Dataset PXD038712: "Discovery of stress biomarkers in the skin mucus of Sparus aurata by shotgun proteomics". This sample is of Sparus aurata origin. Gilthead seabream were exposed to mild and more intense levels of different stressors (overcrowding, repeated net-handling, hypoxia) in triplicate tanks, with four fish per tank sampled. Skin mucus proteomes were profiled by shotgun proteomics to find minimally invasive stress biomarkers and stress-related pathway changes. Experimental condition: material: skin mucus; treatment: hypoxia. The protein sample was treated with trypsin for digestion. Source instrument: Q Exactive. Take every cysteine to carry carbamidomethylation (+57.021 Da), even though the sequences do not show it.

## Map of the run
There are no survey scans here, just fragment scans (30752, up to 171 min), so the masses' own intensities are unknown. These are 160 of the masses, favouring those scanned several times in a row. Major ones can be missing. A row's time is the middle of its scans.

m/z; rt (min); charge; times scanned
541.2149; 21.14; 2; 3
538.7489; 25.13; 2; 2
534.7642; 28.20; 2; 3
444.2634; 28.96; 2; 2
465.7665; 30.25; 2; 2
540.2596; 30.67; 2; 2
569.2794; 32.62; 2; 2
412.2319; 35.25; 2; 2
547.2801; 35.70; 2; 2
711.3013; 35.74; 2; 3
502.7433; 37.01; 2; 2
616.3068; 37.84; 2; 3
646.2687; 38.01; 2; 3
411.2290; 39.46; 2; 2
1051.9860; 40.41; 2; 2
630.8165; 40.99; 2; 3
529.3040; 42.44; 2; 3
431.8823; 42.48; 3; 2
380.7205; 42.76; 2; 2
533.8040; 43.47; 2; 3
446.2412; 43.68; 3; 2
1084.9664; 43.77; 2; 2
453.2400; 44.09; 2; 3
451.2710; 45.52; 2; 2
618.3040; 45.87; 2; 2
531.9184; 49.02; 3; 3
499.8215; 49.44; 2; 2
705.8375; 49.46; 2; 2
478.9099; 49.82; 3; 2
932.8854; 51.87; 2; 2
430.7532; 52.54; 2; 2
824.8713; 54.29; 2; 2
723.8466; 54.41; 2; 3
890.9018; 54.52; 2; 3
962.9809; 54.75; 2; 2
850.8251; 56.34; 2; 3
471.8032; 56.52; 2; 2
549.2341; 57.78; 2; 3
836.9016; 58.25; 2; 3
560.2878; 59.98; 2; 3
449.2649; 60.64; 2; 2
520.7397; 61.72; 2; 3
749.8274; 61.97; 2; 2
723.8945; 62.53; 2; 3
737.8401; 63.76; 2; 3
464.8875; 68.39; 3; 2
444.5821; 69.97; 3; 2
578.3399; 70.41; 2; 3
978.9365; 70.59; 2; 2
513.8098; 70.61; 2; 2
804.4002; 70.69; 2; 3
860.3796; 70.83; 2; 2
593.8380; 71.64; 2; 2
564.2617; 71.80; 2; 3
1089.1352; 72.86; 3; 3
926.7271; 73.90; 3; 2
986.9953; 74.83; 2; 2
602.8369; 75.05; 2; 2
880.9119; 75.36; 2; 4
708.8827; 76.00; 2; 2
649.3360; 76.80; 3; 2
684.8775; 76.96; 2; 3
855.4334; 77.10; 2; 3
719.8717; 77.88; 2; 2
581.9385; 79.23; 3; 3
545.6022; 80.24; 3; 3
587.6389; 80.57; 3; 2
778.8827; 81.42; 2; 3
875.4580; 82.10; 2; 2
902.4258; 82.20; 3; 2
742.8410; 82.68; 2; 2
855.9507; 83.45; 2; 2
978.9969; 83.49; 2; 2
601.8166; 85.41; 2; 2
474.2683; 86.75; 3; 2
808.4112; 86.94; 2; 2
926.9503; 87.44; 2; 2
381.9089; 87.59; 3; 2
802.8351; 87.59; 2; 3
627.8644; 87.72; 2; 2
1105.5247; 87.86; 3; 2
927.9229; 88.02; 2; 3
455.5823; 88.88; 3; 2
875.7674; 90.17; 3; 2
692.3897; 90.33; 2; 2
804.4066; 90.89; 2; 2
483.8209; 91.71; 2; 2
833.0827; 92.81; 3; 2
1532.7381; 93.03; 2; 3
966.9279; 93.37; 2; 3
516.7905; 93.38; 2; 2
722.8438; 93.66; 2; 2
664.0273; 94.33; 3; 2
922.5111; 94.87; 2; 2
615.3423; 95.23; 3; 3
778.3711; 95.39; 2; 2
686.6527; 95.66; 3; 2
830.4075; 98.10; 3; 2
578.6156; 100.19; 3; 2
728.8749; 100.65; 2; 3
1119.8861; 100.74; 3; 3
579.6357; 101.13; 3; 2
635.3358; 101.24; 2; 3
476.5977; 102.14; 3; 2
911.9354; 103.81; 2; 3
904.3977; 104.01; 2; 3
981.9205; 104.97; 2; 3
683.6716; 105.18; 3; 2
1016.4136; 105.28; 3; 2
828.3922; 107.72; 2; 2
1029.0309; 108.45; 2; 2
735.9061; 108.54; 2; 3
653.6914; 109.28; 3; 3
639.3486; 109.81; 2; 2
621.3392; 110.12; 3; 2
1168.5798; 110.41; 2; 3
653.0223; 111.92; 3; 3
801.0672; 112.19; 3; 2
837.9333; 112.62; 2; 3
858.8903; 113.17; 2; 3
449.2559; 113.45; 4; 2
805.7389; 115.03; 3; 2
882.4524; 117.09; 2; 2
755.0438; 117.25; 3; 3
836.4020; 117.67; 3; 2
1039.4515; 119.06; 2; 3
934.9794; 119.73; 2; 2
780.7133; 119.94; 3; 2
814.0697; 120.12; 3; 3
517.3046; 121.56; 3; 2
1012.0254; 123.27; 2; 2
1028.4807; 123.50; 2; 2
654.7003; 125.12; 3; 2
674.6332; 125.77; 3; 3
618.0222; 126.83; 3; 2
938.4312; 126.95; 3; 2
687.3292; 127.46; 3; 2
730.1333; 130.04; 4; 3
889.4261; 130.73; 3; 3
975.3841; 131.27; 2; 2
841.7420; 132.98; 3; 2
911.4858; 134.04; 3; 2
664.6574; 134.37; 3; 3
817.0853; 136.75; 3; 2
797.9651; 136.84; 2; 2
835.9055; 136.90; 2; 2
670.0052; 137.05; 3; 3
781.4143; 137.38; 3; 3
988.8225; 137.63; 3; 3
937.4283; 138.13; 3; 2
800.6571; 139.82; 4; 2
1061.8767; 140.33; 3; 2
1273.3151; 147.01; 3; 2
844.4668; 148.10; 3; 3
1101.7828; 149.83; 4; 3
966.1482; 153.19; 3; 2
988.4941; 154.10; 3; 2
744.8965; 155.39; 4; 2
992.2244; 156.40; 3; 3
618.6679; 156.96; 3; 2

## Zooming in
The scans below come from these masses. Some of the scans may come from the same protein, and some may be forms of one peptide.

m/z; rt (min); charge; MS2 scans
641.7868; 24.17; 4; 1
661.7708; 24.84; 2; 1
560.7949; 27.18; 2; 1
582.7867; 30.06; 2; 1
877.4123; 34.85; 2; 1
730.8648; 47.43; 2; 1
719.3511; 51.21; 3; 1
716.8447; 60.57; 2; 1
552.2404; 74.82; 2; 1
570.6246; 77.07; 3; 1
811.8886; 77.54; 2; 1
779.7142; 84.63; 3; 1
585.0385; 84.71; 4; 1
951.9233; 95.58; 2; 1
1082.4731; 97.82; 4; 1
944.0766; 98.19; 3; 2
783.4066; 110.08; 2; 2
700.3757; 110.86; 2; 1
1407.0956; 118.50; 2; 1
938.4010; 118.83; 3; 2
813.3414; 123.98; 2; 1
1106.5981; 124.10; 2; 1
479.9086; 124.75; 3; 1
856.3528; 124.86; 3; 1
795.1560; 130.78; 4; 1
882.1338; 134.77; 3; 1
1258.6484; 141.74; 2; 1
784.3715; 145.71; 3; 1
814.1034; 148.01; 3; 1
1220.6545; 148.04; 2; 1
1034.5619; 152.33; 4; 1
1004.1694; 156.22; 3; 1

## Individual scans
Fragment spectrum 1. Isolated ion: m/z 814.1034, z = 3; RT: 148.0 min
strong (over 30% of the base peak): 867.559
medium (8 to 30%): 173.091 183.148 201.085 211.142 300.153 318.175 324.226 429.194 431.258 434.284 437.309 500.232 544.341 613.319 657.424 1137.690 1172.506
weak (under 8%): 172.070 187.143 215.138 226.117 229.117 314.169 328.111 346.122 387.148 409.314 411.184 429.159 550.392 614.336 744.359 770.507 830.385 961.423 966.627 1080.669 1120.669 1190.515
What each peak is: 318.175: y3 | 431.258: y4 | 544.341: y5 | 657.424: y6 | 770.507: y7 | 867.559: y8 | 434.284: y8++ | 966.627: y9 | 1080.669: y10 | 1137.690: y11 | 201.085: b2 | 314.169: b3 | 429.194: b4 | 500.232: b5 | 613.319: b6 | 744.359: b7 | 1190.515: b11 | 1120.669: y11-NH3 | 411.184: b4-H2O | 1172.506: b11-H2O | 173.091: a2 | 172.070: int(GN) | 183.148: int(PI-CO) | 187.143: int(TI-CO) | 211.142: int(PI) | 215.138: int(TI) | 229.117: int(LD) | 300.153: int(LDA) | 324.226: int(PIL) | 328.111: int(TDE-H2O) | 346.122: int(TDE) | 437.309: int(PILI) | 550.392: int(PILIL)
Potential peptides:
1. AELDALMTDETIGNVPILILGNK (prob. 0.99)

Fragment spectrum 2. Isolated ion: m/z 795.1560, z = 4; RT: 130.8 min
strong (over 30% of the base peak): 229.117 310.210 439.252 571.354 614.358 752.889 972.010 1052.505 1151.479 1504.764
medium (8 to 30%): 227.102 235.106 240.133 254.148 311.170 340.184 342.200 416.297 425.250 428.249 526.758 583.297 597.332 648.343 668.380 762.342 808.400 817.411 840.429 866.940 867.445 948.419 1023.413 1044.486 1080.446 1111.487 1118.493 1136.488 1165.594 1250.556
What each peak is: no assignments
Potential peptides: no confident match

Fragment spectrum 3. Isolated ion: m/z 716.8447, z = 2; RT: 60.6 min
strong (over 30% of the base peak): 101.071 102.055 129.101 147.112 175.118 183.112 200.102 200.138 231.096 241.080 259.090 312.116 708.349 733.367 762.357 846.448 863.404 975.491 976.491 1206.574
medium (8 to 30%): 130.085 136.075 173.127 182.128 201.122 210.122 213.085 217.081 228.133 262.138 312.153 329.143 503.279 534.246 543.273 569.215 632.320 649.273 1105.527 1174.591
What each peak is: 147.112: y1 | 262.138: y2 | 503.279: y4 | 632.320: y5 | 733.367: y6 | 846.448: y7 | 975.491: y8 | 1174.591: y10 | 259.090: b2 | 129.101: y1-H2O | 130.085: y1-NH3 | 543.273: y9-H2O++ | 241.080: b2-H2O | 312.116: b3-H2O | 569.215: b5-H2O | 102.055: a1 | 231.096: a2 | 329.143: int(EAQ) | 101.071: Imm-Q | 976.491: y8 isotope
Potential peptides:
1. EEAQELTEQLDK (prob. 0.99)

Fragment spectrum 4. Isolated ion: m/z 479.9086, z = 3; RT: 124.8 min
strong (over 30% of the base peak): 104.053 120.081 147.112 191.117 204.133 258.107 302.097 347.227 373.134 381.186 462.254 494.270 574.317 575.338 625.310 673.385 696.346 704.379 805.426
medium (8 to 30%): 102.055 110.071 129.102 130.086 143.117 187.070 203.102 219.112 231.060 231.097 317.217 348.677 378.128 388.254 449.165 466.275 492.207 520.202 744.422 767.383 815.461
What each peak is: 147.112: y1 | 347.227: y3 | 462.254: y4 | 575.338: y5 | 704.379: y6 | 805.426: y7 | 219.112: b2 | 449.165: b4 | 520.202: b5 | 129.102: y1-H2O | 130.086: y1-NH3 | 191.117: a2 | 492.207: a5 | 302.097: int(DDA) | 378.128: int(FDD) | 102.055: Imm-E | 120.081: Imm-F
Potential peptides:
1. AFDDAITELDSIK (prob. 0.99)
Probably co-isolated: HGSVIMAAVGEAIGK/3 at m/z 480.59, with 204.133: y2 | 317.217: y3 | 381.186: b4 | 388.254: y4 | 494.270: b5 | 574.317: y6 | 625.310: b6 | 673.385: y7 | 696.346: b7 | 744.422: y8 | 767.383: b8 | 815.461: y9

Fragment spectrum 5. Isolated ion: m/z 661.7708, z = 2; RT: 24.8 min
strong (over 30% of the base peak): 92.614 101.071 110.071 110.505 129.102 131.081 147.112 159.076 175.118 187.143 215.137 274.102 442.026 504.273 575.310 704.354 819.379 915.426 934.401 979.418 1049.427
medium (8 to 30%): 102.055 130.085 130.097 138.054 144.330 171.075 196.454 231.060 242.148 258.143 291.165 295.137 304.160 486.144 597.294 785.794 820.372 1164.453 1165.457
What each peak is: 175.118: y1 | 304.160: y2 | 504.273: y4 | 575.310: y5 | 704.354: y6 | 819.379: y7 | 934.401: y8 | 1049.427: y9 | 1164.453: y10 | 159.076: b2 | 274.102: b3 | 486.144: b5-H2O | 131.081: a2 | 102.055: Imm-E | 1165.457: y10 isotope
Potential peptides:
1. TGDDDDEASIER (prob. 0.99)

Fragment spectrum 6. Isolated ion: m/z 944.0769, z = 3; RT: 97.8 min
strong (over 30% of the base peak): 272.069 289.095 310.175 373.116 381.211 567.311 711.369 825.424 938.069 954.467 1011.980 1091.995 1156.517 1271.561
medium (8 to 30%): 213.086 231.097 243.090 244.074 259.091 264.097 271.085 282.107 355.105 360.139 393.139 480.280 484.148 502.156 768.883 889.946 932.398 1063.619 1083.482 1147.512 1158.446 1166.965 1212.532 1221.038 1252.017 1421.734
What each peak is: 310.175: y2 | 381.211: y3 | 480.280: y4 | 567.311: y5 | 1063.619: y9 | 1421.734: y12 | 711.369: y12++ | 768.883: y13++ | 825.424: y14++ | 889.946: y15++ | 954.467: y16++ | 1011.980: y17++ | 1091.995: y18++ | 1156.517: y19++ | 1221.038: y20++ | 1271.561: y21++ | 289.095: b2 | 1083.482: y18-NH3++ | 1147.512: y19-H2O++ | 1212.532: y20-NH3++ | 271.085: b2-H2O | 272.069: b2-NH3 | 373.116: b3-NH3 | 502.156: b4-NH3 | 1166.965: b19-H2O++ | 1252.017: b21-H2O++ | 938.069: precursor-H2O+++ | 213.086: int(TE-H2O) | 231.097: int(TE) | 259.091: int(EE) | 360.139: int(TEE)
Potential peptides:
1. QCTEECDEELDNEDRNLLSVAYK (prob. 0.99)

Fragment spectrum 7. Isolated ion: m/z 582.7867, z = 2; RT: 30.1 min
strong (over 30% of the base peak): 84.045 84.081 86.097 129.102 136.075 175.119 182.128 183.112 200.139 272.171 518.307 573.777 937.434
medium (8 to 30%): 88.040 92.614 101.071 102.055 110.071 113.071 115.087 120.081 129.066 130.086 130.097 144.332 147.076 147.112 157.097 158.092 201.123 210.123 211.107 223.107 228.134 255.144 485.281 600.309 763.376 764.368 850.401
What each peak is: 175.119: y1 | 272.171: y2 | 485.281: y4 | 600.309: y5 | 763.376: y6 | 850.401: y7 | 937.434: y8 | 228.134: b2 | 158.092: y1-NH3 | 255.144: y2-NH3 | 210.123: b2-H2O | 211.107: b2-NH3 | 101.071: a1 | 200.139: a2 | 573.777: precursor-H2O++ | 84.045: Imm-Q-NH3 | 88.040: Imm-D | 136.075: Imm-Y
Potential peptides:
1. QVSSYDNVPR (prob. 0.99)

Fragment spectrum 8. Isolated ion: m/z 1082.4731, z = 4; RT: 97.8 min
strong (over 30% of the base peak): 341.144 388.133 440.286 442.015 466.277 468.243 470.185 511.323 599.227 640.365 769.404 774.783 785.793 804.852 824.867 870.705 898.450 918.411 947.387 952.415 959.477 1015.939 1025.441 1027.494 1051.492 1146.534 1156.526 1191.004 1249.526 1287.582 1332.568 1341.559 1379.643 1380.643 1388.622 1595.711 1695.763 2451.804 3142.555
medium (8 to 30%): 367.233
What each peak is: 440.286: y4 | 511.323: y5 | 640.365: y6 | 769.404: y7 | 898.450: y8 | 1027.494: y9 | 1156.526: y10 | 1287.582: y11 | 1388.622: y12 | 1025.441: b20++ | 1191.004: b23++ | 1341.559: b26++ | 1332.568: b26-H2O++ | 341.144: int(EPGG) | 388.133: int(EEE)
Potential peptides:
1. EAEPN[+0.9840]EEEPGGGDRGPEVQATTEETAQETMEEEEEAPVPK (prob. 0.35)
2. EAEPNEEEPGGGDRGPEVQATTEETAQETMEEEEEAPVPK via the M+1 peak (prob. 0.25)
3. EAEPNEEEPGGGDR[+0.9840]GPEVQATTEETAQETMEEEEEAPVPK (prob. 0.10)

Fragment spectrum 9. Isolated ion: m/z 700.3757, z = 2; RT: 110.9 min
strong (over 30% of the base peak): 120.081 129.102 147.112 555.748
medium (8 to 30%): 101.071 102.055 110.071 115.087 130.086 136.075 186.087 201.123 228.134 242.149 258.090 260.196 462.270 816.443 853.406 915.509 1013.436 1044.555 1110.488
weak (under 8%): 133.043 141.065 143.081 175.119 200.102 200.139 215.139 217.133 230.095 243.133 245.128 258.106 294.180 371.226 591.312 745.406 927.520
What each peak is: 147.112: y1 | 260.196: y2 | 745.406: y6 | 816.443: y7 | 915.509: y8 | 1044.555: y9 | 228.134: b3 | 129.102: y1-H2O | 130.086: y1-NH3 | 371.226: y3-H2O | 200.139: a3 | 101.071: Imm-Q | 102.055: Imm-E
Potential peptides:
1. GGLQEVADQLELK (prob. 0.99)

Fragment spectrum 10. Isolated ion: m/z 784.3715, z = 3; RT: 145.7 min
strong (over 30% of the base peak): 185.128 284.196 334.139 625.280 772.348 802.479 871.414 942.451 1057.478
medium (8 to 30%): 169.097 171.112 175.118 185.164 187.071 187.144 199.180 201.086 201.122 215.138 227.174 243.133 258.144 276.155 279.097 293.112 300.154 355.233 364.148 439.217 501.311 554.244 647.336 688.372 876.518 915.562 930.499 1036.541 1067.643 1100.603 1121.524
What each peak is: 276.155: y2 | 439.217: y3 | 554.244: y4 | 625.280: y5 | 772.348: y6 | 871.414: y7 | 942.451: y8 | 1057.478: y9 | 185.128: b2 | 284.196: b3 | 355.233: b4 | 647.336: b6 | 258.144: y2-H2O | 171.112: int(VA) | 187.071: int(DA) | 201.086: int(AE) | 215.138: int(LE-CO) | 243.133: int(LE) | 279.097: int(YD) | 293.112: int(EY) | 300.154: int(VAE) | 334.139: int(FAD) | 364.148: int(AEY)
Potential peptides:
1. ALVAEYLEQNYDAVFADYEK (prob. 0.99)

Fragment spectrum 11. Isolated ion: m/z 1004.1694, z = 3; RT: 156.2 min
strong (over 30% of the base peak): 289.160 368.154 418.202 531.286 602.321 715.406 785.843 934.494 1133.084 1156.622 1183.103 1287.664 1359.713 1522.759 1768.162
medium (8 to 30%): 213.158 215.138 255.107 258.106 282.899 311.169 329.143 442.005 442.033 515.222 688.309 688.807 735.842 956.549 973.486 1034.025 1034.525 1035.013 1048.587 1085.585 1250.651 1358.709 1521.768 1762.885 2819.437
What each peak is: no assignments
Potential peptides: no peptide assigned

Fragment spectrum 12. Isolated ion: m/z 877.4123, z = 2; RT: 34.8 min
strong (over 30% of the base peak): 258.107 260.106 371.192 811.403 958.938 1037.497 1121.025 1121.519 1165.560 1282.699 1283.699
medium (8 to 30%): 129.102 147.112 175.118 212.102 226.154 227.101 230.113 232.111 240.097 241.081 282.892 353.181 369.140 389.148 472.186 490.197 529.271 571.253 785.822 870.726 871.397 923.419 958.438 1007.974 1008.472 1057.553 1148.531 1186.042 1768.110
What each peak is: 175.118: y1 | 529.271: y4 | 811.403: y7 | 1037.497: y9 | 1165.560: y10 | 260.106: b2 | 389.148: b3 | 490.197: b4 | 923.419: y8-NH3 | 1148.531: y10-NH3 | 472.186: b4-H2O | 571.253: b5-H2O | 232.111: a2
Potential peptides:
1. CVETVQPEPNAPQER (prob. 0.99)

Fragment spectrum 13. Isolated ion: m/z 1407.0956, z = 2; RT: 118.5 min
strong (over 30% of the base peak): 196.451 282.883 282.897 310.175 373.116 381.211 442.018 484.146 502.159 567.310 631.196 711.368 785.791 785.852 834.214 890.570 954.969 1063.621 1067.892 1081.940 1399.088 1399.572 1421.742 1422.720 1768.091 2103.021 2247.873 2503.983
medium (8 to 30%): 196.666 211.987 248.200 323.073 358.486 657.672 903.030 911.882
Compared with scan 6, this peptide measures about 17.03 Da lighter. The peaks in common include scan 6's y2, y3, y5, y9, y12 and y12++.
What each peak is: 310.175: y2 | 381.211: y3 | 567.310: y5 | 1063.621: y9 | 1421.742: y12 | 711.368: y12++ | 373.116: b3 | 502.159: b4 | 631.196: b5 | 2503.983: b21 | 484.146: b4-H2O
Potential peptides:
1. [-17.0265]-QCTEECDEELDNEDRNLLSVAYK (prob. 0.90)

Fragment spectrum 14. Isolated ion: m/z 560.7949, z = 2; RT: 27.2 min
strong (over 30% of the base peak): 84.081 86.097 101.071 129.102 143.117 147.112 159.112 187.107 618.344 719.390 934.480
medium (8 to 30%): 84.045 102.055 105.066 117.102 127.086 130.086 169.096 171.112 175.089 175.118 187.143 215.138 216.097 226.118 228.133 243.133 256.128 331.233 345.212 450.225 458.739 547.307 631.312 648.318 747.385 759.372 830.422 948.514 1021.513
What each peak is: 147.112: y1 | 331.233: y3 | 547.307: y5 | 618.344: y6 | 719.390: y7 | 934.480: y9 | 1021.513: y10 | 187.107: b2 | 129.102: y1-H2O | 130.086: y1-NH3 | 830.422: y8-NH3 | 458.739: y9-H2O++ | 169.096: b2-H2O | 256.128: b3-H2O | 159.112: a2 | 216.097: int(SQ) | 84.045: Imm-Q-NH3 | 84.081: Imm-K-NH3 | 86.097: Imm-L/I | 101.071: Imm-Q
Potential peptides:
1. VSSQTATDALK (prob. 0.99)

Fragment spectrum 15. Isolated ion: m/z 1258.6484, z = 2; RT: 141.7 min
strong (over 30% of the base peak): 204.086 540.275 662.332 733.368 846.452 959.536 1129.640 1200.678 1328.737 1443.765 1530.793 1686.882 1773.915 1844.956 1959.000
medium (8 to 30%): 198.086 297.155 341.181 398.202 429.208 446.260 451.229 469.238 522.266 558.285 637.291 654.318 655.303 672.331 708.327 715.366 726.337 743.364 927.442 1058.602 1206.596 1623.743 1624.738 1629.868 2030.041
What each peak is: 446.260: y4 | 662.332: y6 | 733.368: y7 | 846.452: y8 | 959.536: y9 | 1058.602: y10 | 1129.640: y11 | 1200.678: y12 | 1328.737: y14 | 1443.765: y15 | 1530.793: y16 | 1629.868: y17 | 1686.882: y18 | 1773.915: y19 | 1844.956: y20 | 1959.000: y21 | 2030.041: y22 | 558.285: b7 | 672.331: b8 | 743.364: b9 | 198.086: b3-H2O | 297.155: b4-H2O | 398.202: b5-H2O | 469.238: b6-H2O | 540.275: b7-H2O | 654.318: b8-H2O | 655.303: b8-NH3 | 726.337: b9-NH3 | 715.366: a9
Potential peptides:
1. GGTVTAANASGVSDGAAAVLIASEDALK (prob. 0.99)

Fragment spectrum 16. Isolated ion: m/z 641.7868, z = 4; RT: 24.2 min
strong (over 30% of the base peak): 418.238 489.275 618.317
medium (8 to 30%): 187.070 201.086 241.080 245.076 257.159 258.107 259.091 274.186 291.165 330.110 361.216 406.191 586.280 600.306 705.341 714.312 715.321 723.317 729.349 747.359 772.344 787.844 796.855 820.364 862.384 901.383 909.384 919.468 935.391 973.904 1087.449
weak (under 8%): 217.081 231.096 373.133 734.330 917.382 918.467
What each peak is: 274.186: y2 | 361.216: y3 | 418.238: y4 | 489.275: y5 | 618.317: y6 | 747.359: y7 | 862.384: y8 | 796.855: y14++ | 257.159: b2 | 586.280: b5 | 715.321: b6 | 772.344: b7 | 901.383: b8 | 1087.449: b10 | 723.317: b13++ | 787.844: b14++ | 909.384: b16++ | 973.904: b17++ | 600.306: y6-H2O | 729.349: y7-H2O | 714.312: b13-H2O++ | 187.070: int(EG) | 201.086: int(EA) | 217.081: int(DE-CO) | 231.096: int(TE) | 241.080: int(EE-H2O) | 245.076: int(DE) | 258.107: int(QE) | 259.091: int(EE) | 373.133: int(EQD)
Potential peptides:
1. KQEEAEGEADKTEEQDEEAGSVR (prob. 0.99)

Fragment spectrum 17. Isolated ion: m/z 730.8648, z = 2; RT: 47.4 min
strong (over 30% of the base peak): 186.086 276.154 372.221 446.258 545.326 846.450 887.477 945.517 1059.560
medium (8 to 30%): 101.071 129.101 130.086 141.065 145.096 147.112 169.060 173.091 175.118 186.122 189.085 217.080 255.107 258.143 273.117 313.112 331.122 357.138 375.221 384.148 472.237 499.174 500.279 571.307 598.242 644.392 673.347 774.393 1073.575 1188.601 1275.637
What each peak is: 147.112: y1 | 276.154: y2 | 375.221: y3 | 446.258: y4 | 545.326: y5 | 644.392: y6 | 846.450: y8 | 945.517: y9 | 1059.560: y10 | 1188.601: y11 | 1275.637: y12 | 186.086: b2 | 273.117: b3 | 129.101: y1-H2O | 130.086: y1-NH3 | 258.143: y2-H2O | 169.060: b2-NH3 | 255.107: b3-H2O | 384.148: b4-H2O | 499.174: b5-NH3 | 598.242: b6-NH3 | 189.085: int(SE-CO) | 217.080: int(SE) | 313.112: int(NSE-H2O) | 331.122: int(NSE)
Potential peptides:
1. ANSENVDSVVAVEK (prob. 0.99)

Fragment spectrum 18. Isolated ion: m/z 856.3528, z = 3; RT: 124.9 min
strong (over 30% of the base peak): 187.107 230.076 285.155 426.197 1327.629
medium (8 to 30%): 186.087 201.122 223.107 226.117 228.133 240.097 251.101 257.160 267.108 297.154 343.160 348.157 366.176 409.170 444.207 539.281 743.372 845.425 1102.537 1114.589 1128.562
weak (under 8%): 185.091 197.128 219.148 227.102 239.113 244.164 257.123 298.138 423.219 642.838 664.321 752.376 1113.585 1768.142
What each peak is: 187.107: y2 | 230.076: b2 | 343.160: b3 | 444.207: b4 | 743.372: b6 | 297.154: y3-H2O | 298.138: y3-NH3 | 426.197: b4-H2O | 539.281: b5-H2O
Potential peptides:
1. DNLTLWTSDSCQADGEDSEQQPA (prob. 0.60)

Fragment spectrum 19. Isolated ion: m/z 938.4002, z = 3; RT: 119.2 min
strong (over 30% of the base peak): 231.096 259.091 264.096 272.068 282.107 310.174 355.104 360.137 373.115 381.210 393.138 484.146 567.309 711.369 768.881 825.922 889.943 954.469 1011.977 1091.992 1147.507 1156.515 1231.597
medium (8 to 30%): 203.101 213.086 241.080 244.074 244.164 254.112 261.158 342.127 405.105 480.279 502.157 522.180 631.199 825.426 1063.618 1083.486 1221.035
The same neutral mass as scan 13, in a different charge state. The peaks in common include scan 13's b3, b4, b5, y2, y3, y5, y9 and y12++.
What each peak is: 310.174: y2 | 381.210: y3 | 480.279: y4 | 567.309: y5 | 1063.618: y9 | 711.369: y12++ | 768.881: y13++ | 825.426: y14++ | 889.943: y15++ | 954.469: y16++ | 1011.977: y17++ | 1091.992: y18++ | 1156.515: y19++ | 1221.035: y20++ | 272.068: b2 | 373.115: b3 | 502.157: b4 | 631.199: b5 | 1083.486: y18-NH3++ | 1147.507: y19-H2O++ | 355.104: b3-H2O | 484.146: b4-H2O | 244.074: a2 | 203.101: int(TE-CO) | 213.086: int(TE-H2O) | 231.096: int(TE) | 241.080: int(EE-H2O) | 259.091: int(EE) | 342.127: int(TEE-H2O) | 360.137: int(TEE) | 405.105: int(ECD) | 825.922: y14++ isotope
Potential peptides:
1. [-17.0265]-QCTEECDEELDNEDRNLLSVAYK (prob. 0.99)

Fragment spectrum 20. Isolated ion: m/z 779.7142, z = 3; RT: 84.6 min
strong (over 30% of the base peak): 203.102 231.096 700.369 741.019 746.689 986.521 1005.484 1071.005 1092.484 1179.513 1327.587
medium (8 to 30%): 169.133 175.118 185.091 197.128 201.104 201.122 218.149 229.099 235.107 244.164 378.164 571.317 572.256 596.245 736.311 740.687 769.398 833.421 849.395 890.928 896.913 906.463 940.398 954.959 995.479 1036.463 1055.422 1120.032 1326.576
What each peak is: 218.149: y2 | 700.369: y12++ | 833.421: y14++ | 890.928: y15++ | 954.959: y16++ | 1005.484: y17++ | 1071.005: y18++ | 746.689: y19+++ | 197.128: b2 | 201.122: y2-NH3 | 169.133: a2
Potential peptides:
1. VPMTQDEHPRPQTTLEQMAK (prob. 0.90)
Probably co-isolated: TEFSGGEIAEEMEK/2 at m/z 778.84, with 231.096: b2 | 378.164: b3 | 736.311: y6 | 849.395: y7 | 1092.484: y10 | 1179.513: y11 | 1326.576: y12

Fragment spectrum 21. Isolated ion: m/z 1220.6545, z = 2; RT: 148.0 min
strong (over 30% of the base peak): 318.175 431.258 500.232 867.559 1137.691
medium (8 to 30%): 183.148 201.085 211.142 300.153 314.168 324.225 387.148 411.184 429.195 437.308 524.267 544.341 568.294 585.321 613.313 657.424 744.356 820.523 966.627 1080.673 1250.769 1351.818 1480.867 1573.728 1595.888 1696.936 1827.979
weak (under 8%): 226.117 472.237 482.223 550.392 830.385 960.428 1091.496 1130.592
The same neutral mass as scan 1, at another charge and at about the same time. Recurring here: that scan's y3, y4, y5, y6, y8, y9, y10 and y11.
What each peak is: 318.175: y3 | 431.258: y4 | 544.341: y5 | 657.424: y6 | 867.559: y8 | 966.627: y9 | 1080.673: y10 | 1137.691: y11 | 1250.769: y12 | 1351.818: y13 | 1480.867: y14 | 1595.888: y15 | 1696.936: y16 | 1827.979: y17 | 201.085: b2 | 314.168: b3 | 429.195: b4 | 500.232: b5 | 613.313: b6 | 744.356: b7 | 960.428: b9 | 1573.728: b15 | 411.184: b4-H2O | 482.223: b5-H2O | 472.237: a5 | 585.321: a6 | 183.148: int(PI-CO) | 211.142: int(PI) | 300.153: int(LDA) | 324.225: int(PIL) | 437.308: int(PILI) | 550.392: int(PILIL)
Potential peptides:
1. AELDALMTDETIGNVPILILGNK (prob. 0.99)

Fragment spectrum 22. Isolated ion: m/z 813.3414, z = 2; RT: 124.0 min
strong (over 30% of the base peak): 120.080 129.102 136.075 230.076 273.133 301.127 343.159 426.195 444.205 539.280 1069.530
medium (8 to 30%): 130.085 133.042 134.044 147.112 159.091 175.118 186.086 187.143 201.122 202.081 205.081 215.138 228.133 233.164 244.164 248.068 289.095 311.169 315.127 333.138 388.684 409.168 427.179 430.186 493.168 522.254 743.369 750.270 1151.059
What each peak is: 134.044: y1 | 205.081: y2 | 333.138: y3 | 493.168: y4 | 230.076: b2 | 343.159: b3 | 444.205: b4 | 743.369: b6 | 315.127: y3-H2O | 426.195: b4-H2O | 427.179: b4-NH3 | 539.280: b5-H2O | 202.081: a2 | 187.143: int(LT-CO) | 215.138: int(LT) | 228.133: int(NL) | 248.068: int(SC) | 289.095: int(CQ) | 133.042: Imm-C(cam) | 159.091: Imm-W
Potential peptides:
1. DNLTLWTSDSCQAD (prob. 0.99)

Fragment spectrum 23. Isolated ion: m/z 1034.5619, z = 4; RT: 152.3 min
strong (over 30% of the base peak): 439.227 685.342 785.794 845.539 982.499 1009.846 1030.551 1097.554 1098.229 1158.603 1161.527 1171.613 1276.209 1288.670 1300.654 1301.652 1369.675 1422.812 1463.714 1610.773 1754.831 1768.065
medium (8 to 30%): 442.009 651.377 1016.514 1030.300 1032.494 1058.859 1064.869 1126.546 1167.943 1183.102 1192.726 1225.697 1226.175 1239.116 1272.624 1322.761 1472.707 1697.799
What each peak is: 845.539: y7 | 1192.726: y10 | 1422.812: y12 | 1032.494: b9 | 1161.527: b10 | 1472.707: b13 | 1288.670: b24++ | 1097.554: b30+++ | 1463.714: b27-NH3++ | 1030.300: precursor-NH3++++ | 1030.551: precursor-NH3++++ isotope
Potential peptides:
1. VMDRPGNYVEPTIITGLAHDALIVHTETFVPILYVLK (prob. 0.60)

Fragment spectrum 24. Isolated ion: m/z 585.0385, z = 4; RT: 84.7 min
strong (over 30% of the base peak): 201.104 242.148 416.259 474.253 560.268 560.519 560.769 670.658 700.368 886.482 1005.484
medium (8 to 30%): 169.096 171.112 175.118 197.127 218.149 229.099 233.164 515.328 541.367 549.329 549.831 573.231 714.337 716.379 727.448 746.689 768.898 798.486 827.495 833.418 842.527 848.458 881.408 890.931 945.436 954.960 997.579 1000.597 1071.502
Same neutral mass as scan 20, at another charge and at about the same time. Shared peaks include scan 20's b2, y2, y12++, y14++, y15++, y16++, y17++ and y19+++.
What each peak is: 218.149: y2 | 700.368: y12++ | 768.898: y13++ | 833.418: y14++ | 890.931: y15++ | 954.960: y16++ | 1005.484: y17++ | 670.658: y17+++ | 714.337: y18+++ | 746.689: y19+++ | 560.268: y19++++ | 197.127: b2 | 573.231: int(PMTQD) | 560.519: y19++++ isotope | 560.769: y19++++ 2nd isotope
Potential peptides:
1. VPMTQDEHPRPQTTLEQMAK (prob. 0.90)

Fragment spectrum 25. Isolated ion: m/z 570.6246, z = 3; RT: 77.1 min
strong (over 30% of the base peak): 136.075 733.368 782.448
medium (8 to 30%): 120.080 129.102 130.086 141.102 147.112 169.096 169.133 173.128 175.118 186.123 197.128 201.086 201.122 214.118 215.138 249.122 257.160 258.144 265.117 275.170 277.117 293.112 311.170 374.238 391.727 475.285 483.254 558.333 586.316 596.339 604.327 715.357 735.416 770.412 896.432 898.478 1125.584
What each peak is: 147.112: y1 | 275.170: y2 | 374.238: y3 | 475.285: y4 | 604.327: y5 | 733.368: y6 | 896.432: y7 | 201.122: b2 | 129.102: y1-H2O | 130.086: y1-NH3 | 257.160: y2-H2O | 258.144: y2-NH3 | 586.316: y5-H2O | 715.357: y6-H2O | 311.170: b3-H2O | 483.254: b5-H2O | 596.339: b6-H2O | 173.128: a2 | 197.128: int(TL-H2O) | 201.086: int(AE) | 215.138: int(TL) | 265.117: int(EY-CO) | 293.112: int(EY) | 136.075: Imm-Y
Potential peptides:
1. VTQATLAEYEETVQK (prob. 0.99)

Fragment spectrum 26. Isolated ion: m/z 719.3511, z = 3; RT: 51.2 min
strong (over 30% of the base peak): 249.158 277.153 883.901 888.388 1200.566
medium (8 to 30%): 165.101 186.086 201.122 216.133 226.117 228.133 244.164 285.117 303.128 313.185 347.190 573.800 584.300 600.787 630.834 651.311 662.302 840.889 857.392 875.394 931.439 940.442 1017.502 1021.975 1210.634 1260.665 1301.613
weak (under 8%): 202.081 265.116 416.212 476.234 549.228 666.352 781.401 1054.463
What each peak is: 347.190: y3 | 476.234: y4 | 888.388: y8 | 1200.566: y11 | 600.787: y11++ | 1301.613: y12 | 651.311: y12++ | 883.901: y16++ | 940.442: y17++ | 1021.975: y18++ | 277.153: b2 | 875.394: y16-NH3++ | 931.439: y17-H2O++ | 249.158: a2 | 201.122: int(IS) | 202.081: int(SN) | 216.133: int(SK) | 265.116: int(TY) | 285.117: int(SNT-H2O) | 303.128: int(SNT) | 313.185: int(PSK) | 416.212: int(ISNT)
Potential peptides:
1. IYISNTYTPSKPEGEEAEK (prob. 0.99)

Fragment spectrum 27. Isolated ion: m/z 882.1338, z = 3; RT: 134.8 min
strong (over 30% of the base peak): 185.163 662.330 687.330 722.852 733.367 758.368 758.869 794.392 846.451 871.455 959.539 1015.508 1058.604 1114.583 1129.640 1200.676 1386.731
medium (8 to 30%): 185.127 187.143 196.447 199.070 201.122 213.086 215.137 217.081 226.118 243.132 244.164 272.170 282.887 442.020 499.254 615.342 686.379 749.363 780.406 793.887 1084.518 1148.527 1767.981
Against scan 15, the neutral mass is about 128.10 Da heavier. The peaks in common include scan 15's y6, y7, y8, y9, y10, y11 and y12. Shifted by that mass: scan 15's b7 to 686.379 (b8 here), b9 to 871.455 (b10 here).
What each peak is: 662.330: y6 | 733.367: y7 | 846.451: y8 | 959.539: y9 | 1058.604: y10 | 1129.640: y11 | 1200.676: y12 | 615.342: b7 | 686.379: b8 | 871.455: b10 | 1015.508: b12 | 1114.583: b13 | 687.330: b16++ | 722.852: b17++ | 758.368: b18++ | 793.887: b19++ | 226.118: b3-NH3 | 499.254: b12-H2O++ | 749.363: b18-H2O++ | 185.127: int(IA) | 199.070: int(SE-H2O) | 201.122: int(TV) | 217.081: int(SE) | 758.869: b18++ isotope | 794.392: b19++ isotope
Potential peptides:
1. KGGTVTAANASGVSDGAAAVLIASEDALK (prob. 0.90)

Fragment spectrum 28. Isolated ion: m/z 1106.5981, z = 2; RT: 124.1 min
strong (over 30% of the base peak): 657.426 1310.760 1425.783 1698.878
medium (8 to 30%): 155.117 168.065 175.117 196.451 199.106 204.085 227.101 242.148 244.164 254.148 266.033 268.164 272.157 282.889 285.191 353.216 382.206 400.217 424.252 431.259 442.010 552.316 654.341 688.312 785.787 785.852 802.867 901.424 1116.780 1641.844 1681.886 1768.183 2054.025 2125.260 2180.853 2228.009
What each peak is: no assignments
Potential peptides: unassigned

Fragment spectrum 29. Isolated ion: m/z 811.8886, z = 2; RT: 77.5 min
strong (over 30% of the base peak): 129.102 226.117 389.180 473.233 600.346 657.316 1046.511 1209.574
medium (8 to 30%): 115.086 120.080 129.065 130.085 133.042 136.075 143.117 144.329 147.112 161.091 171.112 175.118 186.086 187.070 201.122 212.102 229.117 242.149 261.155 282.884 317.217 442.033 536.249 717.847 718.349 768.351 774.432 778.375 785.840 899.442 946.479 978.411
What each peak is: 147.112: y1 | 261.155: y2 | 473.233: y4 | 657.316: y6 | 899.442: y8 | 1046.511: y9 | 1209.574: y10 | 717.847: y12++ | 129.102: y1-H2O | 130.085: y1-NH3 | 768.351: y7-H2O | 161.091: a2 | 389.180: int(PQY) | 536.249: int(PQYF) | 778.375: int(PQYFLE) | 120.080: Imm-F | 136.075: Imm-Y | 718.349: y12++ isotope
Potential peptides:
1. STPQYFLEPSPDNK (prob. 0.99)

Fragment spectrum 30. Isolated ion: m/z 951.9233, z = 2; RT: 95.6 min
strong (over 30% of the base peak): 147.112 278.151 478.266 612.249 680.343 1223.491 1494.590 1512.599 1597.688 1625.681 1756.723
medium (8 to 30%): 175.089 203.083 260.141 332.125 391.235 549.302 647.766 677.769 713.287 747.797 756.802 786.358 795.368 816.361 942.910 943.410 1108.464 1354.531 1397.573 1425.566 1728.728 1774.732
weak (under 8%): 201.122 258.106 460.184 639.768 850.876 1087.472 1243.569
What each peak is: 147.112: y1 | 278.151: y2 | 391.235: y3 | 478.266: y4 | 549.302: y5 | 680.343: y6 | 795.368: y7 | 1087.472: y9 | 1243.569: y10 | 786.358: y13++ | 850.876: y14++ | 203.083: b2 | 332.125: b3 | 460.184: b4 | 816.361: b7 | 1108.464: b9 | 1223.491: b10 | 612.249: b10++ | 1354.531: b11 | 677.769: b11++ | 1425.566: b12 | 713.287: b12++ | 1512.599: b13 | 756.802: b13++ | 1625.681: b14 | 1756.723: b15 | 260.141: y2-H2O | 1494.590: b13-H2O | 747.797: b13-H2O++ | 175.089: a2 | 1397.573: a12 | 1597.688: a14 | 1728.728: a15 | 942.910: precursor-H2O++ | 943.410: precursor-NH3++ | 201.122: int(SL) | 258.106: int(EQ)
Potential peptides:
1. MAEQAERYEDMASLMK (prob. 0.99)

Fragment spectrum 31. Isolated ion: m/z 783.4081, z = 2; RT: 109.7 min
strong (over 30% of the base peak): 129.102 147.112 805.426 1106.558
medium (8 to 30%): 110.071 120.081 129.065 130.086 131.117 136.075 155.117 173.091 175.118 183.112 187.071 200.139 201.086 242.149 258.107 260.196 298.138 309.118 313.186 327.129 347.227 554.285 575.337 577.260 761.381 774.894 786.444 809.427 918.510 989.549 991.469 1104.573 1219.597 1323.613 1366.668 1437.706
Relative to scan 4, this peptide measures about 128.10 Da heavier. The peaks in common include scan 4's y1, y3, y5 and y7. Shifted by that mass: scan 4's b4 to 577.260 (b5 here).
What each peak is: 147.112: y1 | 260.196: y2 | 347.227: y3 | 575.337: y5 | 805.426: y7 | 918.510: y8 | 989.549: y9 | 1366.668: y12 | 1437.706: y13 | 200.139: b2 | 577.260: b5 | 761.381: b7 | 991.469: b9 | 129.102: y1-H2O | 130.086: y1-NH3 | 183.112: b2-NH3 | 774.894: precursor-NH3++ | 187.071: int(DA) | 120.081: Imm-F
Potential peptides:
1. KAFDDAITELDSIK (prob. 0.99)

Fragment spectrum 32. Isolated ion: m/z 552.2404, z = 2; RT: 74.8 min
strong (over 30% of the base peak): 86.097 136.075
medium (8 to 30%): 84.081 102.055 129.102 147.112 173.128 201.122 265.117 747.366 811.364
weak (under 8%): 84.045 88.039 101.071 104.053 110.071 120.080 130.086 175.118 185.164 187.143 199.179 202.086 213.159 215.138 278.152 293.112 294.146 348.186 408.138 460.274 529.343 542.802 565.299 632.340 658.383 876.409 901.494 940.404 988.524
What each peak is: 147.112: y1 | 294.146: y2 | 565.299: y5 | 811.364: y7 | 940.404: y8 | 293.112: b2 | 408.138: b3 | 129.102: y1-H2O | 130.086: y1-NH3 | 632.340: y6-CH4SO | 747.366: y7-CH4SO | 876.409: y8-CH4SO | 265.117: a2 | 173.128: int(SL-CO) | 201.122: int(SL) | 84.045: Imm-E-H2O | 84.081: Imm-K-NH3 | 86.097: Imm-L/I | 88.039: Imm-D | 102.055: Imm-E | 104.053: Imm-M | 136.075: Imm-Y
Potential peptides:
1. YEDMASLM[+15.9949]K (prob. 0.85)
2. YEDM[+15.9949]ASLMK (prob. 0.10)
Localization is not certain.

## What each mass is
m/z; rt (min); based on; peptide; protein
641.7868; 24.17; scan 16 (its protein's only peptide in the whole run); KQEEAEGEADKTEEQDEEAGSVR; UFL1 (rests on one peptide)
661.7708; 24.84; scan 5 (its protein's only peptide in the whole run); TGDDDDEASIER; dbn1 (rests on one peptide)
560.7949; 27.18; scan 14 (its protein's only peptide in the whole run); VSSQTATDALK; PARG (rests on one peptide)
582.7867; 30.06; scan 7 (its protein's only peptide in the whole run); QVSSYDNVPR; LYAR (rests on one peptide)
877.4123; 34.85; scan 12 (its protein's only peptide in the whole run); CVETVQPEPNAPQER; BTK (rests on one peptide)
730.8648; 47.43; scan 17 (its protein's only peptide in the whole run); ANSENVDSVVAVEK; gspt1l (rests on one peptide)
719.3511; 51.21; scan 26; IYISNTYTPSKPEGEEAEK; SMARCD2
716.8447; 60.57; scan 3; EEAQELTEQLDK; NOP14
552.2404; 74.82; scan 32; YEDMASLM[+15.9949]K (site uncertain); ywhaz
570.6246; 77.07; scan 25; VTQATLAEYEETVQK; ALDH7A1
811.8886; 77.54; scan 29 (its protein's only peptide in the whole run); STPQYFLEPSPDNK; CACTIN (rests on one peptide)
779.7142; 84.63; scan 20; VPMTQDEHPRPQTTLEQMAK; ACAA2
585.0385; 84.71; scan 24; VPMTQDEHPRPQTTLEQMAK; ACAA2
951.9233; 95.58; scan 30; MAEQAERYEDMASLMK; ywhaz
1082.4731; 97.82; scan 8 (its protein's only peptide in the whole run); EAEPN[+0.9840]EEEPGGGDRGPEVQATTEETAQETMEEEEEAPVPK (only a guess); gspt1l, if the peptide is right (rests on one peptide)
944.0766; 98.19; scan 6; QCTEECDEELDNEDRNLLSVAYK; ywhaz
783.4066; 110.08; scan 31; KAFDDAITELDSIK; ywhaz
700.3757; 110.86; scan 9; GGLQEVADQLELK; CNOT8
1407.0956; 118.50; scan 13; [-17.0265]-QCTEECDEELDNEDRNLLSVAYK; ywhaz
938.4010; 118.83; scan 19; [-17.0265]-QCTEECDEELDNEDRNLLSVAYK; ywhaz
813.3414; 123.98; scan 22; DNLTLWTSDSCQAD; ywhaz
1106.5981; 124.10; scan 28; no label; -
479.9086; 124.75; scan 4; AFDDAITELDSIK; ywhaz
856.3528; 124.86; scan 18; DNLTLWTSDSCQADGEDSEQQPA (uncertain); ywhaz, if the peptide is right
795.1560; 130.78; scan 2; no label; -
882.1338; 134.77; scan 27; KGGTVTAANASGVSDGAAAVLIASEDALK; ACAA2
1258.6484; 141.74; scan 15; GGTVTAANASGVSDGAAAVLIASEDALK; ACAA2
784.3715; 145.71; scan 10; ALVAEYLEQNYDAVFADYEK; CAB39L
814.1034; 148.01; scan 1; AELDALMTDETIGNVPILILGNK; sar1b
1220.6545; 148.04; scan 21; AELDALMTDETIGNVPILILGNK; sar1b
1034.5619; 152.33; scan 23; VMDRPGNYVEPTIITGLAHDALIVHTETFVPILYVLK (uncertain); ALDH7A1, if the peptide is right
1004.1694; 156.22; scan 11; no label; -

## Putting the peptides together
- Scans 4, 6, 13, 19, 22, 30, 31 and 32: 6 peptides of 14-3-3 domain-containing protein (ywhaz, A0A671TNW1). These scans cover residues 13-51, 195-208 and 224-237 of its 247 residues. Scan 18 may belong here too.
- Scans 15, 20, 24 and 27: 3 peptides of 3-ketoacyl-CoA thiolase, mitochondrial (ACAA2, A0A0B4KJJ6). These scans cover residues 215-234 and 241-269 of its 396 residues.